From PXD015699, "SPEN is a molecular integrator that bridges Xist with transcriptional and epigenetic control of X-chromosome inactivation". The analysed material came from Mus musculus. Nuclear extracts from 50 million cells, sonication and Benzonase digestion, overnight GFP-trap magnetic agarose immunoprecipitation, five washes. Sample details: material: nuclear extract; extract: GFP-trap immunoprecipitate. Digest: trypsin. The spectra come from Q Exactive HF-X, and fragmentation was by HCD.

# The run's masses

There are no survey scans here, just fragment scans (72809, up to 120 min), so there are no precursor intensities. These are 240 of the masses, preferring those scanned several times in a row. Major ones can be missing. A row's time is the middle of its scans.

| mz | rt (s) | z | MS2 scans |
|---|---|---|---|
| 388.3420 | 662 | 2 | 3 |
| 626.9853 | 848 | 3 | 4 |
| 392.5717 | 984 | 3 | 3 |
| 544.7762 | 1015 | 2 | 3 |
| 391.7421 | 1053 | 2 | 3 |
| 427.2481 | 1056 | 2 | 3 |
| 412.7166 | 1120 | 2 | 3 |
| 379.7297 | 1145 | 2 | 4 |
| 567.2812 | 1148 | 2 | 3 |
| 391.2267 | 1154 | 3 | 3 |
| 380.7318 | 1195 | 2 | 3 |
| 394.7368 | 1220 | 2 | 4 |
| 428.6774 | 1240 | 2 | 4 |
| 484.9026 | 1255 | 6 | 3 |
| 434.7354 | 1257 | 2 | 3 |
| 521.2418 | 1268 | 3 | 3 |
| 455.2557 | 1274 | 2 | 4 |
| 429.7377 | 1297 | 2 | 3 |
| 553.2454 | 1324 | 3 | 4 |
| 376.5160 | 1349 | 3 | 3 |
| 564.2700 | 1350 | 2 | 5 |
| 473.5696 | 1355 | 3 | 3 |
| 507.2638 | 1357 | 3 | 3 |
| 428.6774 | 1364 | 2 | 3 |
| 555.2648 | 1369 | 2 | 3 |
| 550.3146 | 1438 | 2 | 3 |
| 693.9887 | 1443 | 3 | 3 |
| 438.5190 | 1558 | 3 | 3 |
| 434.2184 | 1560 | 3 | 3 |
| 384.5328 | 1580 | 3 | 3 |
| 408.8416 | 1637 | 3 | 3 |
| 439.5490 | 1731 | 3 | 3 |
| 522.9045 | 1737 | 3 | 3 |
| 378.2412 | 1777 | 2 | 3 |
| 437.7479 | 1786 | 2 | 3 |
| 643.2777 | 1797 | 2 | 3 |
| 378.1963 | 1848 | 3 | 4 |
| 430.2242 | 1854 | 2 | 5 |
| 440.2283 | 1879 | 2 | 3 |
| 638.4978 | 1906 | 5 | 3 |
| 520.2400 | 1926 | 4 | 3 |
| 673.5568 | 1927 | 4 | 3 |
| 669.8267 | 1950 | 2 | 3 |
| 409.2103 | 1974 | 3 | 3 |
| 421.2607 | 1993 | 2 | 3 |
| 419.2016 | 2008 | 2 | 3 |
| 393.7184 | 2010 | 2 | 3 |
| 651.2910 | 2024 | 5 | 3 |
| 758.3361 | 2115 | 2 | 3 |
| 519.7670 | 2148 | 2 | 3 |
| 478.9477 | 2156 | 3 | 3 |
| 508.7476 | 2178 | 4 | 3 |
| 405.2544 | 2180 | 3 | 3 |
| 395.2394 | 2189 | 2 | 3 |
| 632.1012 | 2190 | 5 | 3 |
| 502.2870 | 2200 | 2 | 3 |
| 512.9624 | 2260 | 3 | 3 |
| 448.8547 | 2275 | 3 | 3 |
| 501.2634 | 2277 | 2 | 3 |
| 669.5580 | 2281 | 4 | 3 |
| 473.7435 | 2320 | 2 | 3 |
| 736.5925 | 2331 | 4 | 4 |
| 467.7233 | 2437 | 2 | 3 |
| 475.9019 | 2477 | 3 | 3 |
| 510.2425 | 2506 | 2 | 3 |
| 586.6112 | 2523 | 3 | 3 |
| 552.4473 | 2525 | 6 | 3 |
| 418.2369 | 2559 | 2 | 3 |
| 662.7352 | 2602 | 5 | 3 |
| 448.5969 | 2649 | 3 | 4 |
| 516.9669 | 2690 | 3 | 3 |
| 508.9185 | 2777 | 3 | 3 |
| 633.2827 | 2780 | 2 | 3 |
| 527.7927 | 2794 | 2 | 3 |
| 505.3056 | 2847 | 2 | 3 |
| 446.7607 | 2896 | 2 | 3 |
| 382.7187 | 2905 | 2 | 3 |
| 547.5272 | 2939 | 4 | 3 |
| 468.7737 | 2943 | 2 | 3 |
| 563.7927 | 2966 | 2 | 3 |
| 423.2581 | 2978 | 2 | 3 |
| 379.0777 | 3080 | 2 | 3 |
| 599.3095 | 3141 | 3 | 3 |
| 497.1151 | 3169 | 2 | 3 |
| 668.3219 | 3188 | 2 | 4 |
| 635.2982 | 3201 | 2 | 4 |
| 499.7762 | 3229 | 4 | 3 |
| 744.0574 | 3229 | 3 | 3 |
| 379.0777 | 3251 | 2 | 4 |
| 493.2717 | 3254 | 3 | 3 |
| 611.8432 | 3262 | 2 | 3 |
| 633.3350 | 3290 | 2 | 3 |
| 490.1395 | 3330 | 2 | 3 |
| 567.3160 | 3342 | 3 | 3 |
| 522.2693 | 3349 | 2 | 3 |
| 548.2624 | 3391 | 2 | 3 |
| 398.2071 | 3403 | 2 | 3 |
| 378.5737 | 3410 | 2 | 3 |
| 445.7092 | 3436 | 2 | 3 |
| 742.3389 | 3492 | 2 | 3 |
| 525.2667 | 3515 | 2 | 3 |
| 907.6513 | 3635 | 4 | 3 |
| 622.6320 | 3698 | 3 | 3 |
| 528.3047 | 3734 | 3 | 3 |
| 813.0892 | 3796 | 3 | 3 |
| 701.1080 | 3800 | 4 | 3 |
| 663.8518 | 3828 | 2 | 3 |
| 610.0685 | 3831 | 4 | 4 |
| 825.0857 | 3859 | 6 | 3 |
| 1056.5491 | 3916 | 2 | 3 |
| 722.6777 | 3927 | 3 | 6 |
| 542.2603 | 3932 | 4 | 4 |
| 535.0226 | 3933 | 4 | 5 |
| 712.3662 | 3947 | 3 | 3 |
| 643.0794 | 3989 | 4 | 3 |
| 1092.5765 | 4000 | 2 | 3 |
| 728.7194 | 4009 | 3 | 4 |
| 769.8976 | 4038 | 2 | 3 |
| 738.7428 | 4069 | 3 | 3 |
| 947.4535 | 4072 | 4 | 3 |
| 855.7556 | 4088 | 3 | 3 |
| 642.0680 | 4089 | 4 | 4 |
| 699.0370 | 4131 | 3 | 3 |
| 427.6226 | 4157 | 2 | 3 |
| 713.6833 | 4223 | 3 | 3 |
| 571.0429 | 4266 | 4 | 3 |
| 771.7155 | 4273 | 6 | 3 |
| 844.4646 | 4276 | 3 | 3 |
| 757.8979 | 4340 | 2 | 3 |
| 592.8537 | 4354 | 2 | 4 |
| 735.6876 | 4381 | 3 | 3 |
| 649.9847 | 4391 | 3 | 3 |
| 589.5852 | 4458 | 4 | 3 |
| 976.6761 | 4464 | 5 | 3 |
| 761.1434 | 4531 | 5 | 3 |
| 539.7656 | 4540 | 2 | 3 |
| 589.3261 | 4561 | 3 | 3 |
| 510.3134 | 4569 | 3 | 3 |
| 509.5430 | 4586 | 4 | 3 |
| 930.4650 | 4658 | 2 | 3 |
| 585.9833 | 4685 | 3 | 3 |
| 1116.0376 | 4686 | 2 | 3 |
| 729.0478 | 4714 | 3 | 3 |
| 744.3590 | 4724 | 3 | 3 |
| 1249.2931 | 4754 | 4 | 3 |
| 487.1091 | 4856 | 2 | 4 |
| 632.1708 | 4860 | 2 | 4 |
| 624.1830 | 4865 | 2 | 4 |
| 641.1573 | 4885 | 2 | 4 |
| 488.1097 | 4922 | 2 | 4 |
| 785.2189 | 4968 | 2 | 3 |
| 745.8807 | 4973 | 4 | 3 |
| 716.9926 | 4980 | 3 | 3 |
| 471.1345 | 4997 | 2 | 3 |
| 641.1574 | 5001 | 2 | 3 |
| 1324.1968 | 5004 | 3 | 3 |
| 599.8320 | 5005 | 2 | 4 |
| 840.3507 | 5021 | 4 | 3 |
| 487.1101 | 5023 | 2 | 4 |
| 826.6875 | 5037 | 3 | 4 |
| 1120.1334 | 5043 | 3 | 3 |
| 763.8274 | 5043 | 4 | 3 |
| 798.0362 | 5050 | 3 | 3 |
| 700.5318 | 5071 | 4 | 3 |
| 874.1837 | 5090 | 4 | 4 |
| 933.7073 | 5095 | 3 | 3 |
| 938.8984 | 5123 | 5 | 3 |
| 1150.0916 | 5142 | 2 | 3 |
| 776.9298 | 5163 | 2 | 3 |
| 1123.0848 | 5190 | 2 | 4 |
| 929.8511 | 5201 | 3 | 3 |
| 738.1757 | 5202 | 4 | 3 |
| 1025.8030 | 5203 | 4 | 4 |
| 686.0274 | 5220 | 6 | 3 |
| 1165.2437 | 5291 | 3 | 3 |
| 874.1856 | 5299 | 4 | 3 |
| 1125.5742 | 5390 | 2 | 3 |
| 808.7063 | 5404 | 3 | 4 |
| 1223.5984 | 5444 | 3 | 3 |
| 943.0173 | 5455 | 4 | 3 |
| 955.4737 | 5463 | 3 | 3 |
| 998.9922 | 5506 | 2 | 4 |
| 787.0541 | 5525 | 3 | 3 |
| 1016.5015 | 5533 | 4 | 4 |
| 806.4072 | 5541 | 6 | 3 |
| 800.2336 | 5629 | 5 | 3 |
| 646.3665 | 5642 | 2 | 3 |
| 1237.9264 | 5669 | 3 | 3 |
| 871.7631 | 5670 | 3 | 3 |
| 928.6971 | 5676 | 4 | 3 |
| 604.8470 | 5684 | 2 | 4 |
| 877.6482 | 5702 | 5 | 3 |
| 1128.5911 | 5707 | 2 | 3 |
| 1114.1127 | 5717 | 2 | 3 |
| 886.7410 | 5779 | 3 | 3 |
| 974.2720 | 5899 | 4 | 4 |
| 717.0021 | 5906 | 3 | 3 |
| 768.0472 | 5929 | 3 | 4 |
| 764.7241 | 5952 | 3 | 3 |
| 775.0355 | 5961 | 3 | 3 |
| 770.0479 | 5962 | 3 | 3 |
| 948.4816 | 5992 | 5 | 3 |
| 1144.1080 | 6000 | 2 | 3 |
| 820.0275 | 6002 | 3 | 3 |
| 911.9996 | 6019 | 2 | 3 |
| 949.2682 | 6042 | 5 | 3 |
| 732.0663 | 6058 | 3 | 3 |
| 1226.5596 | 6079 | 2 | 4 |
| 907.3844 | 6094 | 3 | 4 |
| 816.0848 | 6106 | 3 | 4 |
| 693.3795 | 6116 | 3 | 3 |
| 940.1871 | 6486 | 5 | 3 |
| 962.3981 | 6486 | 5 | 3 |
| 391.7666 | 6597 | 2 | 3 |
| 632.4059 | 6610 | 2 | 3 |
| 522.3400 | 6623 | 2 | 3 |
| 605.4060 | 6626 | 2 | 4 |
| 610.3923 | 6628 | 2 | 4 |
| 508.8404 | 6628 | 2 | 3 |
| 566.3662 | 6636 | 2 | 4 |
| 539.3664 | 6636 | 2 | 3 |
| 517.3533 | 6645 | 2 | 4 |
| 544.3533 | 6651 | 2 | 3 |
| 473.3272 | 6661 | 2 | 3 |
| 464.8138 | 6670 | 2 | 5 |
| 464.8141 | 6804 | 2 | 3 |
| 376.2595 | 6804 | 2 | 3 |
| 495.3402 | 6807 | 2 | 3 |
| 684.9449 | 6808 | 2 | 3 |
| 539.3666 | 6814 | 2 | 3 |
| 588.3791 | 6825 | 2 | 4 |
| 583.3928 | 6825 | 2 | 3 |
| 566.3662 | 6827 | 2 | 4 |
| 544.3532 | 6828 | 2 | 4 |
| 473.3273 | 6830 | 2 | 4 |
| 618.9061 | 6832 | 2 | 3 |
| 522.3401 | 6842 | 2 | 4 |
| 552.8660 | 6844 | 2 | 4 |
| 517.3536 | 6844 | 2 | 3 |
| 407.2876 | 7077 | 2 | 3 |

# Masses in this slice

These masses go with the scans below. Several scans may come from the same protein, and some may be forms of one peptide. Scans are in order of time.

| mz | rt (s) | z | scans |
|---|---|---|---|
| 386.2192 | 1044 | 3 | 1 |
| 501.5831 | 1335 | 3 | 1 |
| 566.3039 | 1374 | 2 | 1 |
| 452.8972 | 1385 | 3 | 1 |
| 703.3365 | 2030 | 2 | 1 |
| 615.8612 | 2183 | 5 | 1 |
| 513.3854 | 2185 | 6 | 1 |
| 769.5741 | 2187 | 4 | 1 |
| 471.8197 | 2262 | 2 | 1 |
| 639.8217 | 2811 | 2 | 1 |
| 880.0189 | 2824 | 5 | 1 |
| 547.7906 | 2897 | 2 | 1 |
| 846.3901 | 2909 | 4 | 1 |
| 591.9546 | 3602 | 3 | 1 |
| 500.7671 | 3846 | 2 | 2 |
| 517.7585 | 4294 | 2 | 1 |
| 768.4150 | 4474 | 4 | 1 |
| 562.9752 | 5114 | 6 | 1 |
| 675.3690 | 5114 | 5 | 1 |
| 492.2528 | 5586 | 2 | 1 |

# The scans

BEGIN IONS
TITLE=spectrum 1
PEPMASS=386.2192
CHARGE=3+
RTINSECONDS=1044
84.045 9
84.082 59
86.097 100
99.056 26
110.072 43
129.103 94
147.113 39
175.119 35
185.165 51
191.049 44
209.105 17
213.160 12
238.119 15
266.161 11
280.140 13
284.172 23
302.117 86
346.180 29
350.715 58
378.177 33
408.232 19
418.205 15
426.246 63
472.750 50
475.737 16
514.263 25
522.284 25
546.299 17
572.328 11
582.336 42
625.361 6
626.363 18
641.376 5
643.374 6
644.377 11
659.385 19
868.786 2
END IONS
Matched peaks:
* 84.045 = E-H2O immonium
* 84.082 = K-NH3 immonium
* 86.097 = L/I immonium
* 175.119 = y1
* 185.165 = a2
* 213.160 = b2
* 350.715 = y6++
* 408.232 = y7++
* 472.750 = y8++
* 522.284 = y9++
* 572.328 = y5
Possible peptides:
* LVEDKPGSRR 99%
Protein: Serine/arginine-rich splicing factor 4 (Srsf4, Q8VE97)

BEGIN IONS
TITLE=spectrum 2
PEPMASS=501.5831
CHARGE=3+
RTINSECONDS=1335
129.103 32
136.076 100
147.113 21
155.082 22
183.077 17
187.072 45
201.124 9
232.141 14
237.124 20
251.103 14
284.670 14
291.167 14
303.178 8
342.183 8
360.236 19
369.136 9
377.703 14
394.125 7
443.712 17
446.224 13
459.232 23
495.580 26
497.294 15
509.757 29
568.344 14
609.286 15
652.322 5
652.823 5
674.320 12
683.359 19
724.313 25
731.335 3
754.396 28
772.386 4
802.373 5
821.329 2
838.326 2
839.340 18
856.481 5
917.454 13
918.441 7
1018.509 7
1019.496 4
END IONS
Matched peaks:
* 136.076 = Y immonium
* 183.077 = b2-NH3
* 187.072 = internal GE
* 201.124 = internal VT
* 232.141 = y2
* 284.670 = y5++
* 342.183 = y6++
* 360.236 = y3
* 377.703 = y7++
* 459.232 = y8++
* 495.580 = precursor-H2O+++
* 497.294 = y4
* 509.757 = y9++
* 652.322 = y12++
* 652.823 = y12++ isotope
* 683.359 = y6
* 731.335 = b7-H2O
* 754.396 = y7
* 802.373 = b8-H2O
* 917.454 = y8
* 1018.509 = y9
Possible peptides:
* QAGEVTYADAHKGR 99%
Protein: Serine/arginine-rich splicing factor 4 (Srsf4, Q8VE97)

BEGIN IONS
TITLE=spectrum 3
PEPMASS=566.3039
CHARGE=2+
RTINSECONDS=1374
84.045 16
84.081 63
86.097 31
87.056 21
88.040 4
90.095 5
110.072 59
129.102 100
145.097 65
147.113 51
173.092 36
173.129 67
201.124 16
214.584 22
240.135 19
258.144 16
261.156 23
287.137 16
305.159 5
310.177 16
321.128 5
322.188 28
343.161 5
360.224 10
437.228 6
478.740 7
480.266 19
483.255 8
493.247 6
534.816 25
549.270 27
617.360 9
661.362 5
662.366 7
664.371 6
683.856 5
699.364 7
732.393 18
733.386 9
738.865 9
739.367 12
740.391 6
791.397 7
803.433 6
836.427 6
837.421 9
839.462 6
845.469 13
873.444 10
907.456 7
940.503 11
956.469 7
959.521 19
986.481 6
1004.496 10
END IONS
Matched peaks:
* 84.045 = E-H2O immonium
* 84.081 = K-NH3 immonium
* 86.097 = L/I immonium
* 87.056 = N immonium
* 88.040 = D immonium
* 129.102 = y1-H2O
* 145.097 = a2
* 147.113 = y1
* 173.092 = b2
* 261.156 = y2
* 287.137 = b3
* 343.161 = internal NLD
* 360.224 = y3
* 480.266 = y8++
* 493.247 = b9++
* 617.360 = y5
* 732.393 = y6
* 845.469 = y7
* 959.521 = y8
Possible peptides:
* TANLDKEVNK 99%
Protein: C-1-tetrahydrofolate synthase, cytoplasmic (Mthfd1, Q922D8)

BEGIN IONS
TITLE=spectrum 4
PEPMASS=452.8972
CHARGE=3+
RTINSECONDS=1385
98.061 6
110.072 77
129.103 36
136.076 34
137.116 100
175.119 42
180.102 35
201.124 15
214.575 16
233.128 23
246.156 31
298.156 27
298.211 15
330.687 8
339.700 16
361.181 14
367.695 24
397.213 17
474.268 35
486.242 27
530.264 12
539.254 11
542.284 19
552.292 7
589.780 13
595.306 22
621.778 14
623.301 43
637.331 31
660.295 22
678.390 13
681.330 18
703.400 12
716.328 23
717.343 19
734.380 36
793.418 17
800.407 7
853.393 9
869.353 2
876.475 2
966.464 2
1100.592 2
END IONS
Matched peaks:
* 110.072 = H immonium
* 136.076 = Y immonium
* 175.119 = y1
* 361.181 = y3
* 367.695 = y6++
* 474.268 = y4
* 486.242 = b4
* 595.306 = a5
* 623.301 = b5
* 637.331 = y5
* 734.380 = y6
Possible peptides:
* RQNSHPYLADR 99%
Protein: RNA-binding protein 7 (Rbm7, Q9CQT2)

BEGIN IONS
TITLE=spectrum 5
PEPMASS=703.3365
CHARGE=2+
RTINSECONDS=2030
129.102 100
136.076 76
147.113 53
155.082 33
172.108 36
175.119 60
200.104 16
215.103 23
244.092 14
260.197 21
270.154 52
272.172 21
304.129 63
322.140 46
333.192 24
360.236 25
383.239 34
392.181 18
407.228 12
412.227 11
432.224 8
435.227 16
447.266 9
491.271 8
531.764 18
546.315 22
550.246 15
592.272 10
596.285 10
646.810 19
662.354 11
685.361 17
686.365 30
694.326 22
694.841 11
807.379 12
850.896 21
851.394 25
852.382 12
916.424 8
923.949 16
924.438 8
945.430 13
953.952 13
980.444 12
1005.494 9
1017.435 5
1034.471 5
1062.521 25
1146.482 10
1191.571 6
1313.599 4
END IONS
Matched peaks:
* 129.102 = y1-H2O
* 147.113 = y1
* 215.103 = b2
* 260.197 = y2
* 531.764 = y10++
* 596.285 = y11++
* 646.810 = y12++
* 694.326 = precursor-H2O++
* 1005.494 = y9
* 1017.435 = b10
* 1062.521 = y10
* 1146.482 = b11
* 1191.571 = y11
Possible peptides:
* [Acetyl]-ATEGGGKEMNEIK 99%
Protein: WD repeat-containing protein 20 (Wdr20, Q3UWE6)

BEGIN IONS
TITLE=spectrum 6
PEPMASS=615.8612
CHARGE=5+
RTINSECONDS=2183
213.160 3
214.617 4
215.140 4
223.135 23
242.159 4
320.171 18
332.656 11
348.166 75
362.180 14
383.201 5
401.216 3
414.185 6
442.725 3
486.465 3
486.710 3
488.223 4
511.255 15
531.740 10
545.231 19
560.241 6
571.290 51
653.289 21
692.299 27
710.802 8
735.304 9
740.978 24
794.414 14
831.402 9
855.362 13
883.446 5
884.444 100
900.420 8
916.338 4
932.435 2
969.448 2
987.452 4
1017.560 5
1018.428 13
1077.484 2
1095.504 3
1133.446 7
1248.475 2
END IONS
Matched peaks:
* 223.135 = y3++
* 362.180 = y5++
* 488.223 = y7++
* 531.740 = y8++
* 545.231 = b5
* 653.289 = y10++
* 692.299 = b6
* 710.802 = y11++
* 740.978 = y17+++
* 855.362 = b7
* 1018.428 = b8
* 1133.446 = b9
* 1248.475 = b10
Possible peptides:
* GSREDFYYDDRNHDGWSHDYDNRR 99%
Protein: RNA-binding protein 7 (Rbm7, Q9CQT2)

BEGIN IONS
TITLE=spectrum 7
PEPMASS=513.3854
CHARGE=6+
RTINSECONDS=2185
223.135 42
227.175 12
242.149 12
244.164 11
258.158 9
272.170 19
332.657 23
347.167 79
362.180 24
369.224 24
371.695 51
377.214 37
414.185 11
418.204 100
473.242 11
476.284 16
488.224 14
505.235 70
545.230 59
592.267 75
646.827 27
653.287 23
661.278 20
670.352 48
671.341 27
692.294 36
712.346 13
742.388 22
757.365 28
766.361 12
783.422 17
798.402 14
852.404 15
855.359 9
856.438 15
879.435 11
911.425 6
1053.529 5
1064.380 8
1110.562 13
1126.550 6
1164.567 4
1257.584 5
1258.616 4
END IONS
Same neutral mass as scan 6, at another charge and at about the same time. The peaks in common include scan 6's b5, b6, b7, y3++, y5++, y7++ and y10++.
Matched peaks:
* 223.135 = y3++
* 362.180 = y5++
* 488.224 = y7++
* 545.230 = b5
* 653.287 = y10++
* 692.294 = b6
* 855.359 = b7
Possible peptides:
* GSREDFYYDDRNHDGWSHDYDNRR 90%
Protein: RNA-binding protein 7 (Rbm7, Q9CQT2)

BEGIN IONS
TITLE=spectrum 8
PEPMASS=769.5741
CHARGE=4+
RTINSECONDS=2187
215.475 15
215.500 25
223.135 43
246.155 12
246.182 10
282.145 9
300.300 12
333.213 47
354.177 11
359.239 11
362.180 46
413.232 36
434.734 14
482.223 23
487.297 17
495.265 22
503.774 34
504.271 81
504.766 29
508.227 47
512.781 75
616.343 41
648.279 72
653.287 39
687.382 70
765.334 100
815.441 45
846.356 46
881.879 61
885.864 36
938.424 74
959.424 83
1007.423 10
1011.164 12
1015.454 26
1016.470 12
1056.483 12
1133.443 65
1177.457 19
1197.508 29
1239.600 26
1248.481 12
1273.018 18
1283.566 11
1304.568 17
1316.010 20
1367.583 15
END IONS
Same neutral mass as scan 7, in a different charge state and at about the same time. The peaks in common include scan 7's y3++, y5++ and y10++.
Matched peaks:
* 223.135 = y3++
* 362.180 = y5++
* 648.279 = y15+++
* 653.287 = y10++
* 885.864 = b14++
* 1133.443 = b9
* 1248.481 = b10
* 1316.010 = b21++
Possible peptides:
* GSREDFYYDDRNHDGWSHDYDNRR 90%
Protein: RNA-binding protein 7 (Rbm7, Q9CQT2)

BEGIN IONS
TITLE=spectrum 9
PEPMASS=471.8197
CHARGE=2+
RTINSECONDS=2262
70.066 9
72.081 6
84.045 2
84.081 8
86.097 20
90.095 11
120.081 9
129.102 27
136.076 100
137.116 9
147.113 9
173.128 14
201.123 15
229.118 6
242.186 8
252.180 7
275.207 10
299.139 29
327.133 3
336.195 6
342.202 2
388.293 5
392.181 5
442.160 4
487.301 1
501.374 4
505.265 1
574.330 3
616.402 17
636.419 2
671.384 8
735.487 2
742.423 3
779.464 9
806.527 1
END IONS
Matched peaks:
* 70.066 = P immonium
* 72.081 = V immonium
* 86.097 = L/I immonium
* 137.116 = y1-H2O
* 252.180 = y2
* 636.419 = y6
* 735.487 = y7
* 806.527 = y8
Possible peptides:
* K[Label:13C(6)15N(2)]AVAISLPK[Label:13C(6)15N(2)] 75%
* SLLAGLLKK 10%
More than one sequence is compatible with the scan.
Protein: Serpin H1 (Serpinh1, P19324), if the peptide is right

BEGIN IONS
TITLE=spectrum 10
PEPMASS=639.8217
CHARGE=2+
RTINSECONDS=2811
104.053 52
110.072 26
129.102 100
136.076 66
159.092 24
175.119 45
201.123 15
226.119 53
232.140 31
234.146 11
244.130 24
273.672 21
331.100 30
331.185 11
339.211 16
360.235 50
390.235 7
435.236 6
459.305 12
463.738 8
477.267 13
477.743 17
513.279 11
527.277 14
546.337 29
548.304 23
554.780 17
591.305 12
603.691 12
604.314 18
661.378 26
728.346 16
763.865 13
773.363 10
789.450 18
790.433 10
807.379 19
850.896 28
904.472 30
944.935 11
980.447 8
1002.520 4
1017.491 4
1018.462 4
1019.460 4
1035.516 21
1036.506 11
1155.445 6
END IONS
Matched peaks:
* 104.053 = M immonium
* 129.102 = y1-H2O
* 226.119 = b3-H2O
* 234.146 = y2
* 244.130 = b3
* 390.235 = y4
* 477.267 = y5
* 548.304 = y6
* 789.450 = y9
* 904.472 = y10
* 1035.516 = y11
Possible peptides:
* GSVMDGAIASGVSK 99%
Protein: WD repeat-containing protein 20 (Wdr20, Q3UWE6)

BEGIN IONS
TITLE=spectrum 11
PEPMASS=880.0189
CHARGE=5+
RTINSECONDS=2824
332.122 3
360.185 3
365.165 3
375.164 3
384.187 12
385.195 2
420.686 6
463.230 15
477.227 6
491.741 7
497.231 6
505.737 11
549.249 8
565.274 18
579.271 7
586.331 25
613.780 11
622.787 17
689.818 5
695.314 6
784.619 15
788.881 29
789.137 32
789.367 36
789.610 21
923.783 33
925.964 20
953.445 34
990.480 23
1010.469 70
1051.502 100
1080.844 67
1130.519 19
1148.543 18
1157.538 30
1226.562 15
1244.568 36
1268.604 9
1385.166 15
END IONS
Matched peaks:
* 384.187 = internal PSAQ
* 420.686 = b8++
* 477.227 = b9++
* 497.231 = b10-NH3++
* 505.737 = b10++
* 579.271 = b11++
* 613.780 = b12-H2O++
* 622.787 = b12++
* 923.783 = y24+++
* 925.964 = y16++
* 953.445 = b9
* 1010.469 = b10
* 1051.502 = y28+++
* 1148.543 = y31+++
* 1157.538 = b11
* 1226.562 = b12-H2O
* 1244.568 = b12
* 1385.166 = y24++
Possible peptides:
* FGSPHADQLGFSPSAQPHGHTFNQSSSSQWRQDALSSQRK 60%
Protein: RNA-binding protein 7 (Rbm7, Q9CQT2), if the peptide is right

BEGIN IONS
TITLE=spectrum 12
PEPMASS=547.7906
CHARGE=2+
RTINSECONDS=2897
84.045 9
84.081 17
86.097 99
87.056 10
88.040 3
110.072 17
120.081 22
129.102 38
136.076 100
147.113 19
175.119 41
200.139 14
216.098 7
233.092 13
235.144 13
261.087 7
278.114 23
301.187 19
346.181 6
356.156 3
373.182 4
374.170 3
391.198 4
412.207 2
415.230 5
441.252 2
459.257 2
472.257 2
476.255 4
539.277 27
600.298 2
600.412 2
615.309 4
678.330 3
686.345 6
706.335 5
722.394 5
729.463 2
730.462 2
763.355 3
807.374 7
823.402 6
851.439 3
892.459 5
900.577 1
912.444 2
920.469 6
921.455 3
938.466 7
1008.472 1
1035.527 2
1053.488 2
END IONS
Matched peaks:
* 84.045 = E-H2O immonium
* 86.097 = L/I immonium
* 120.081 = F immonium
* 175.119 = y1
* 356.156 = b3-NH3
* 373.182 = b3
* 539.277 = precursor-NH3++
* 678.330 = a5
* 706.335 = b5
* 722.394 = y5
* 807.374 = b6
* 851.439 = y6
* 892.459 = a7
* 920.469 = b7
* 921.455 = y7-NH3
* 938.466 = y7
Possible peptides:
* RSEFWTLR 99%
Protein: Tripartite motif-containing protein 6 (Trim6, Q8BGE7)

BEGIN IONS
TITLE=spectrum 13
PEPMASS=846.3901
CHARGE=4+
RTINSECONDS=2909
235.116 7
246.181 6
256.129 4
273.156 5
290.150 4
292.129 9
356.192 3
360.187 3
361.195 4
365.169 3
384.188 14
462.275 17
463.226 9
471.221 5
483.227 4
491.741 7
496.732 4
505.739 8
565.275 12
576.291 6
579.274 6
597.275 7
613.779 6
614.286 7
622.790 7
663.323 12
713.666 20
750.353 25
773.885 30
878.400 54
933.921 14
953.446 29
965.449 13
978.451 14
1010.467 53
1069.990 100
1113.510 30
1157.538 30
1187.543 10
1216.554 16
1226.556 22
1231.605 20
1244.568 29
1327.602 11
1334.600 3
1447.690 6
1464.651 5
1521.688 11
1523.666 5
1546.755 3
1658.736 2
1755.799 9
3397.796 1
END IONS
Matched peaks:
* 256.129 = internal PSA
* 292.129 = b3
* 361.195 = y2
* 384.188 = internal PSAQ
* 483.227 = y8++
* 496.732 = b10-H2O++
* 505.739 = b10++
* 576.291 = y4
* 579.274 = b11++
* 597.275 = b6
* 613.779 = y10++
* 622.790 = b12++
* 663.323 = y5
* 713.666 = y19+++
* 750.353 = y6
* 878.400 = y15++
* 933.921 = y16-NH3++
* 953.446 = b9
* 965.449 = y8
* 1010.467 = b10
* 1069.990 = y19++
* 1113.510 = y20++
* 1157.538 = b11
* 1226.556 = y10
* 1244.568 = b12
* 1327.602 = y11
* 1464.651 = y12
* 1521.688 = y13
* 1658.736 = y14
* 1755.799 = y15
Possible peptides:
* FGSPHADQLGFSPSAQPHGHTFNQSSSSQWR 99%
Protein: RNA-binding protein 7 (Rbm7, Q9CQT2)

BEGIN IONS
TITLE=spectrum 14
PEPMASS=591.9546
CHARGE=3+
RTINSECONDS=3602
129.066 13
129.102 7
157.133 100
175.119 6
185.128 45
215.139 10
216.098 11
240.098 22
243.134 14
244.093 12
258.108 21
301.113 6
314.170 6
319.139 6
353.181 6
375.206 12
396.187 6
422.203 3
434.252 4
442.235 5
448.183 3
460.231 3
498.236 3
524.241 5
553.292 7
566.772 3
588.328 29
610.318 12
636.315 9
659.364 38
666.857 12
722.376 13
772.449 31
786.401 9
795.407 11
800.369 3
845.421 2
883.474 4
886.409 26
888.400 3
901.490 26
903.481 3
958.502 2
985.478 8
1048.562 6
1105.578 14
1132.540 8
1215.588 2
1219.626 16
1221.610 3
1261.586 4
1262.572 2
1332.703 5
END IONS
Matched peaks:
* 175.119 = y1
* 216.098 = a2
* 244.093 = b2
* 301.113 = b3
* 434.252 = y3
* 566.772 = y9++
* 636.315 = y5
* 800.369 = b14++
* 886.409 = y7
* 985.478 = y8
* 1132.540 = y9
* 1261.586 = y10
Possible peptides:
* NEGVIEFVSYSDMKR 99%
Protein: Serine/arginine-rich splicing factor 4 (Srsf4, Q8VE97)

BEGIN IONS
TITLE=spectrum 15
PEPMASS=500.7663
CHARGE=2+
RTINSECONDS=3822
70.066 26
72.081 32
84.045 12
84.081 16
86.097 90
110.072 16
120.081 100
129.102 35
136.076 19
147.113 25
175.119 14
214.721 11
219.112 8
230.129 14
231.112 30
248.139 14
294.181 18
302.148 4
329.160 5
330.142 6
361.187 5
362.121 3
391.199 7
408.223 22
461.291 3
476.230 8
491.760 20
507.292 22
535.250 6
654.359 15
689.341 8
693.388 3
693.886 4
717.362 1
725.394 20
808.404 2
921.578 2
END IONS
Matched peaks:
* 72.081 = V immonium
* 84.045 = Q-NH3 immonium
* 84.081 = K-NH3 immonium
* 120.081 = F immonium
* 129.102 = y1-H2O
* 147.113 = y1
* 219.112 = internal FA
* 248.139 = a2
* 294.181 = y2
* 329.160 = b3-H2O
* 330.142 = b3-NH3
* 361.187 = internal FVN
* 391.199 = y3-NH3
* 408.223 = y3
* 476.230 = b4-H2O
* 491.760 = precursor-H2O++
* 507.292 = y4
* 654.359 = y5
* 689.341 = b6-H2O
* 725.394 = y6
Possible peptides:
* QFAFVNFK 99%
Protein: RNA-binding protein 7 (Rbm7, Q9CQT2)

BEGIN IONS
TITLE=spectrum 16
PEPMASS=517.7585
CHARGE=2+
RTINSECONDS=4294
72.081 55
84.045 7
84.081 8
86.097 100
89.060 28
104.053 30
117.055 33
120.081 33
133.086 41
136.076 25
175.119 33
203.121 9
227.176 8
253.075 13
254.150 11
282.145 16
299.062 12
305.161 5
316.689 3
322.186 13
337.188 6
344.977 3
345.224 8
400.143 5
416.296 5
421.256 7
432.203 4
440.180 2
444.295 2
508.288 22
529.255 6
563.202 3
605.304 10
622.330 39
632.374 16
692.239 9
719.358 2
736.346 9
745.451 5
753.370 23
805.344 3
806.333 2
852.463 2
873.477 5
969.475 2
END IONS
Matched peaks:
* 72.081 = V immonium
* 84.045 = a1
* 104.053 = M immonium
* 120.081 = F immonium
* 175.119 = y1
* 254.150 = a3
* 282.145 = b3
* 305.161 = y2-NH3
* 322.186 = y2
* 421.256 = y3
* 508.288 = y4
* 605.304 = y5-NH3
* 622.330 = y5
* 736.346 = y6-NH3
* 753.370 = y6
Possible peptides:
* [Gln->pyro-Glu]-QAVMNSVFR 99%
Protein: RNA-binding protein 7 (Rbm7, Q9CQT2)

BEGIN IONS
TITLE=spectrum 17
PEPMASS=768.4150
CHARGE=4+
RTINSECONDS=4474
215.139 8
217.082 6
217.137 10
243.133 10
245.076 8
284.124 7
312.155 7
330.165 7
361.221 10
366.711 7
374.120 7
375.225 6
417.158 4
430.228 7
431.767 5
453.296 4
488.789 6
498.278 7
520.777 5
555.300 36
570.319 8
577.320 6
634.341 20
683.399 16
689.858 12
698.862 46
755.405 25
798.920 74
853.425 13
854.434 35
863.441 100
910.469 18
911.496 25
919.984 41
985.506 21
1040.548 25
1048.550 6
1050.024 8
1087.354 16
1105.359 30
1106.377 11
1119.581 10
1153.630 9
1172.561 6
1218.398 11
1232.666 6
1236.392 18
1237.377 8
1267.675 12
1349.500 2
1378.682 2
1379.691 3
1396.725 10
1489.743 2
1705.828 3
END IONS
Matched peaks:
* 366.711 = b7-NH3++
* 375.225 = b7++
* 431.767 = b8++
* 453.296 = b4
* 488.789 = b9++
* 570.319 = b10++
* 683.399 = b12++
* 853.425 = y14++
* 911.496 = b16-NH3++
* 919.984 = b16++
* 1119.581 = y9
* 1232.666 = y10
* 1396.725 = b24-H2O++
* 1489.743 = y12
* 1705.828 = y14
Possible peptides:
* RKPAPAQLNYLLTDEQIMEDLRTLNK 90%
Protein: Sin3 histone deacetylase corepressor complex component SDS3 (Suds3, Q8BR65)
Likely also present: ATEDGEEDEEMIESIENLEDLKGHSVR (4+), giving y3 361.221, b4 417.158, y4 498.278, y5 555.300, y9 1040.548, y10 1153.630, y11 1267.675, b12 1349.500

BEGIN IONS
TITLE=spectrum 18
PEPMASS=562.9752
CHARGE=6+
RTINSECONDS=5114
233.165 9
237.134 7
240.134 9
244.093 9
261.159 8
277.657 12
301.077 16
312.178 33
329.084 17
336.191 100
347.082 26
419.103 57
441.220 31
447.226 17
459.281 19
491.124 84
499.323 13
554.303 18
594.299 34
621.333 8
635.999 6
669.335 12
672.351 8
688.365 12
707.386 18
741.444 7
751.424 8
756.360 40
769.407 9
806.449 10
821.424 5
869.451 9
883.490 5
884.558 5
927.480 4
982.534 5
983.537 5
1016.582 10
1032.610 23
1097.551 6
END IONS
Matched peaks:
* 277.657 = y4++
* 312.178 = y2
* 441.220 = y3
* 499.323 = b5
* 554.303 = y4
* 621.333 = b12++
* 635.999 = y16+++
* 669.335 = y5
* 741.444 = b7
* 756.360 = y6
* 869.451 = y7
* 982.534 = y8
* 983.537 = y8 isotope
* 1097.551 = y9
Possible peptides:
* KGLSIIEKAEGDLIHQSQSLKDLISDLEHR 90%
Protein: Tripartite motif-containing protein 6 (Trim6, Q8BGE7)

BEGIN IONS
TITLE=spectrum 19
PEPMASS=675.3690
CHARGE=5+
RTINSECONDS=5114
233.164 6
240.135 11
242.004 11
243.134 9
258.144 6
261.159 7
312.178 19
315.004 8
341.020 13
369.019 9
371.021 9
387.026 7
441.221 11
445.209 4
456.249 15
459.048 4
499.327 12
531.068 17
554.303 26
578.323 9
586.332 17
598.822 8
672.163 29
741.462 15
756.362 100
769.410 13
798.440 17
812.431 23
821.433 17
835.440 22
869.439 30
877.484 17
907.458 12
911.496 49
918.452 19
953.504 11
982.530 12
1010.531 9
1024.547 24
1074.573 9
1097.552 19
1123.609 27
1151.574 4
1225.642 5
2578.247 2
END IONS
The same neutral mass as scan 18, at another charge and at about the same time. The peaks in common include that scan's b5, y2, y3, y4, y6, y7, y8 and y9.
Matched peaks:
* 240.135 = internal EK-H2O
* 243.134 = internal IE
* 258.144 = internal EK
* 312.178 = y2
* 441.221 = y3
* 499.327 = b5
* 554.303 = y4
* 578.323 = b16+++
* 741.462 = b7
* 756.362 = y6
* 812.431 = y14-NH3++
* 835.440 = y22+++
* 869.439 = y7
* 953.504 = y16++
* 982.530 = y8
* 1074.573 = b20++
* 1097.552 = y9
* 1225.642 = y10
Possible peptides:
* KGLSIIEKAEGDLIHQSQSLKDLISDLEHR 90%
Protein: Tripartite motif-containing protein 6 (Trim6, Q8BGE7)

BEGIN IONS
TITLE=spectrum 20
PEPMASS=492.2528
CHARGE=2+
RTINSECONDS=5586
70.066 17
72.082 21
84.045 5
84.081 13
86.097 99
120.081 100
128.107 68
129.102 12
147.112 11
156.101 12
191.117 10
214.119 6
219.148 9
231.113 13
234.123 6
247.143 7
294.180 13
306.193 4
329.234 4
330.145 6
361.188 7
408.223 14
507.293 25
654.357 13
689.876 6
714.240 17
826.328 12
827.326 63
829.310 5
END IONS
Relative to scan 15, the neutral mass is about 17.03 Da lighter. The peaks in common include that scan's y1, y2, y3, y4 and y5.
Matched peaks:
* 72.082 = V immonium
* 84.045 = a1
* 84.081 = K-NH3 immonium
* 120.081 = F immonium
* 129.102 = y1-H2O
* 147.112 = y1
* 231.113 = a2
* 294.180 = y2
* 330.145 = b3
* 361.188 = internal FVN
* 408.223 = y3
* 507.293 = y4
* 654.357 = y5
Possible peptides:
* [Gln->pyro-Glu]-QFAFVNFK 99%
Protein: RNA-binding protein 7 (Rbm7, Q9CQT2)

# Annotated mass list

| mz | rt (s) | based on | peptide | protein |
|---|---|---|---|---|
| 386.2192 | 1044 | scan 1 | LVEDKPGSRR | Srsf4 |
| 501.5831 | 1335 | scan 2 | QAGEVTYADAHKGR | Srsf4 |
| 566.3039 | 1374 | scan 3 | TANLDKEVNK | Mthfd1 |
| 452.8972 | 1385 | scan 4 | RQNSHPYLADR | Rbm7 |
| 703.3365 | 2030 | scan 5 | [Acetyl]-ATEGGGKEMNEIK | Wdr20 |
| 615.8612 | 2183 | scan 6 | GSREDFYYDDRNHDGWSHDYDNRR | Rbm7 |
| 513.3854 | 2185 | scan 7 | GSREDFYYDDRNHDGWSHDYDNRR | Rbm7 |
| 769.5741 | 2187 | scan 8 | GSREDFYYDDRNHDGWSHDYDNRR | Rbm7 |
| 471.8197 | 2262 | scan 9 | K[Label:13C(6)15N(2)]AVAISLPK[Label:13C(6)15N(2)] (uncertain) | Serpinh1, if the peptide is right |
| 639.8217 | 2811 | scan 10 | GSVMDGAIASGVSK | Wdr20 |
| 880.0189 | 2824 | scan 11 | FGSPHADQLGFSPSAQPHGHTFNQSSSSQWRQDALSSQRK (uncertain) | Rbm7, if the peptide is right |
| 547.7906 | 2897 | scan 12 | RSEFWTLR | Trim6 |
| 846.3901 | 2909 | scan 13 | FGSPHADQLGFSPSAQPHGHTFNQSSSSQWR | Rbm7 |
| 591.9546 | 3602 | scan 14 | NEGVIEFVSYSDMKR | Srsf4 |
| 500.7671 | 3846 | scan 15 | QFAFVNFK | Rbm7 |
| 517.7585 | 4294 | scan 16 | [Gln->pyro-Glu]-QAVMNSVFR | Rbm7 |
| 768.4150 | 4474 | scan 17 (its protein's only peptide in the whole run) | RKPAPAQLNYLLTDEQIMEDLRTLNK | Suds3 (rests on one peptide) |
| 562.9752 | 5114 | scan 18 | KGLSIIEKAEGDLIHQSQSLKDLISDLEHR | Trim6 |
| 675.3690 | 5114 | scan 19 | KGLSIIEKAEGDLIHQSQSLKDLISDLEHR | Trim6 |
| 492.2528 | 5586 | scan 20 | [Gln->pyro-Glu]-QFAFVNFK | Rbm7 |

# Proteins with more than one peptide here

- Scans 1, 2 and 14: 3 peptides of Serine/arginine-rich splicing factor 4 (Srsf4, Q8VE97). These scans cover residues 126-139, 141-155 and 172-181 of its 489 residues.
- Scans 4, 6, 7, 8, 13, 15, 16 and 20: 5 peptides of RNA-binding protein 7 (Rbm7, Q9CQT2). These scans cover residues 51-58, 144-152, 160-190, 200-210 and 229-252 of its 265 residues. Scan 11 may belong here too.
- Scans 5 and 10: 2 peptides of WD repeat-containing protein 20 (Wdr20, Q3UWE6). These scans cover residues 2-14 and 447-460 of its 569 residues.
- Scans 12, 18 and 19: 2 peptides of Tripartite motif-containing protein 6 (Trim6, Q8BGE7). These scans cover residues 211-240 and 258-265 of its 488 residues.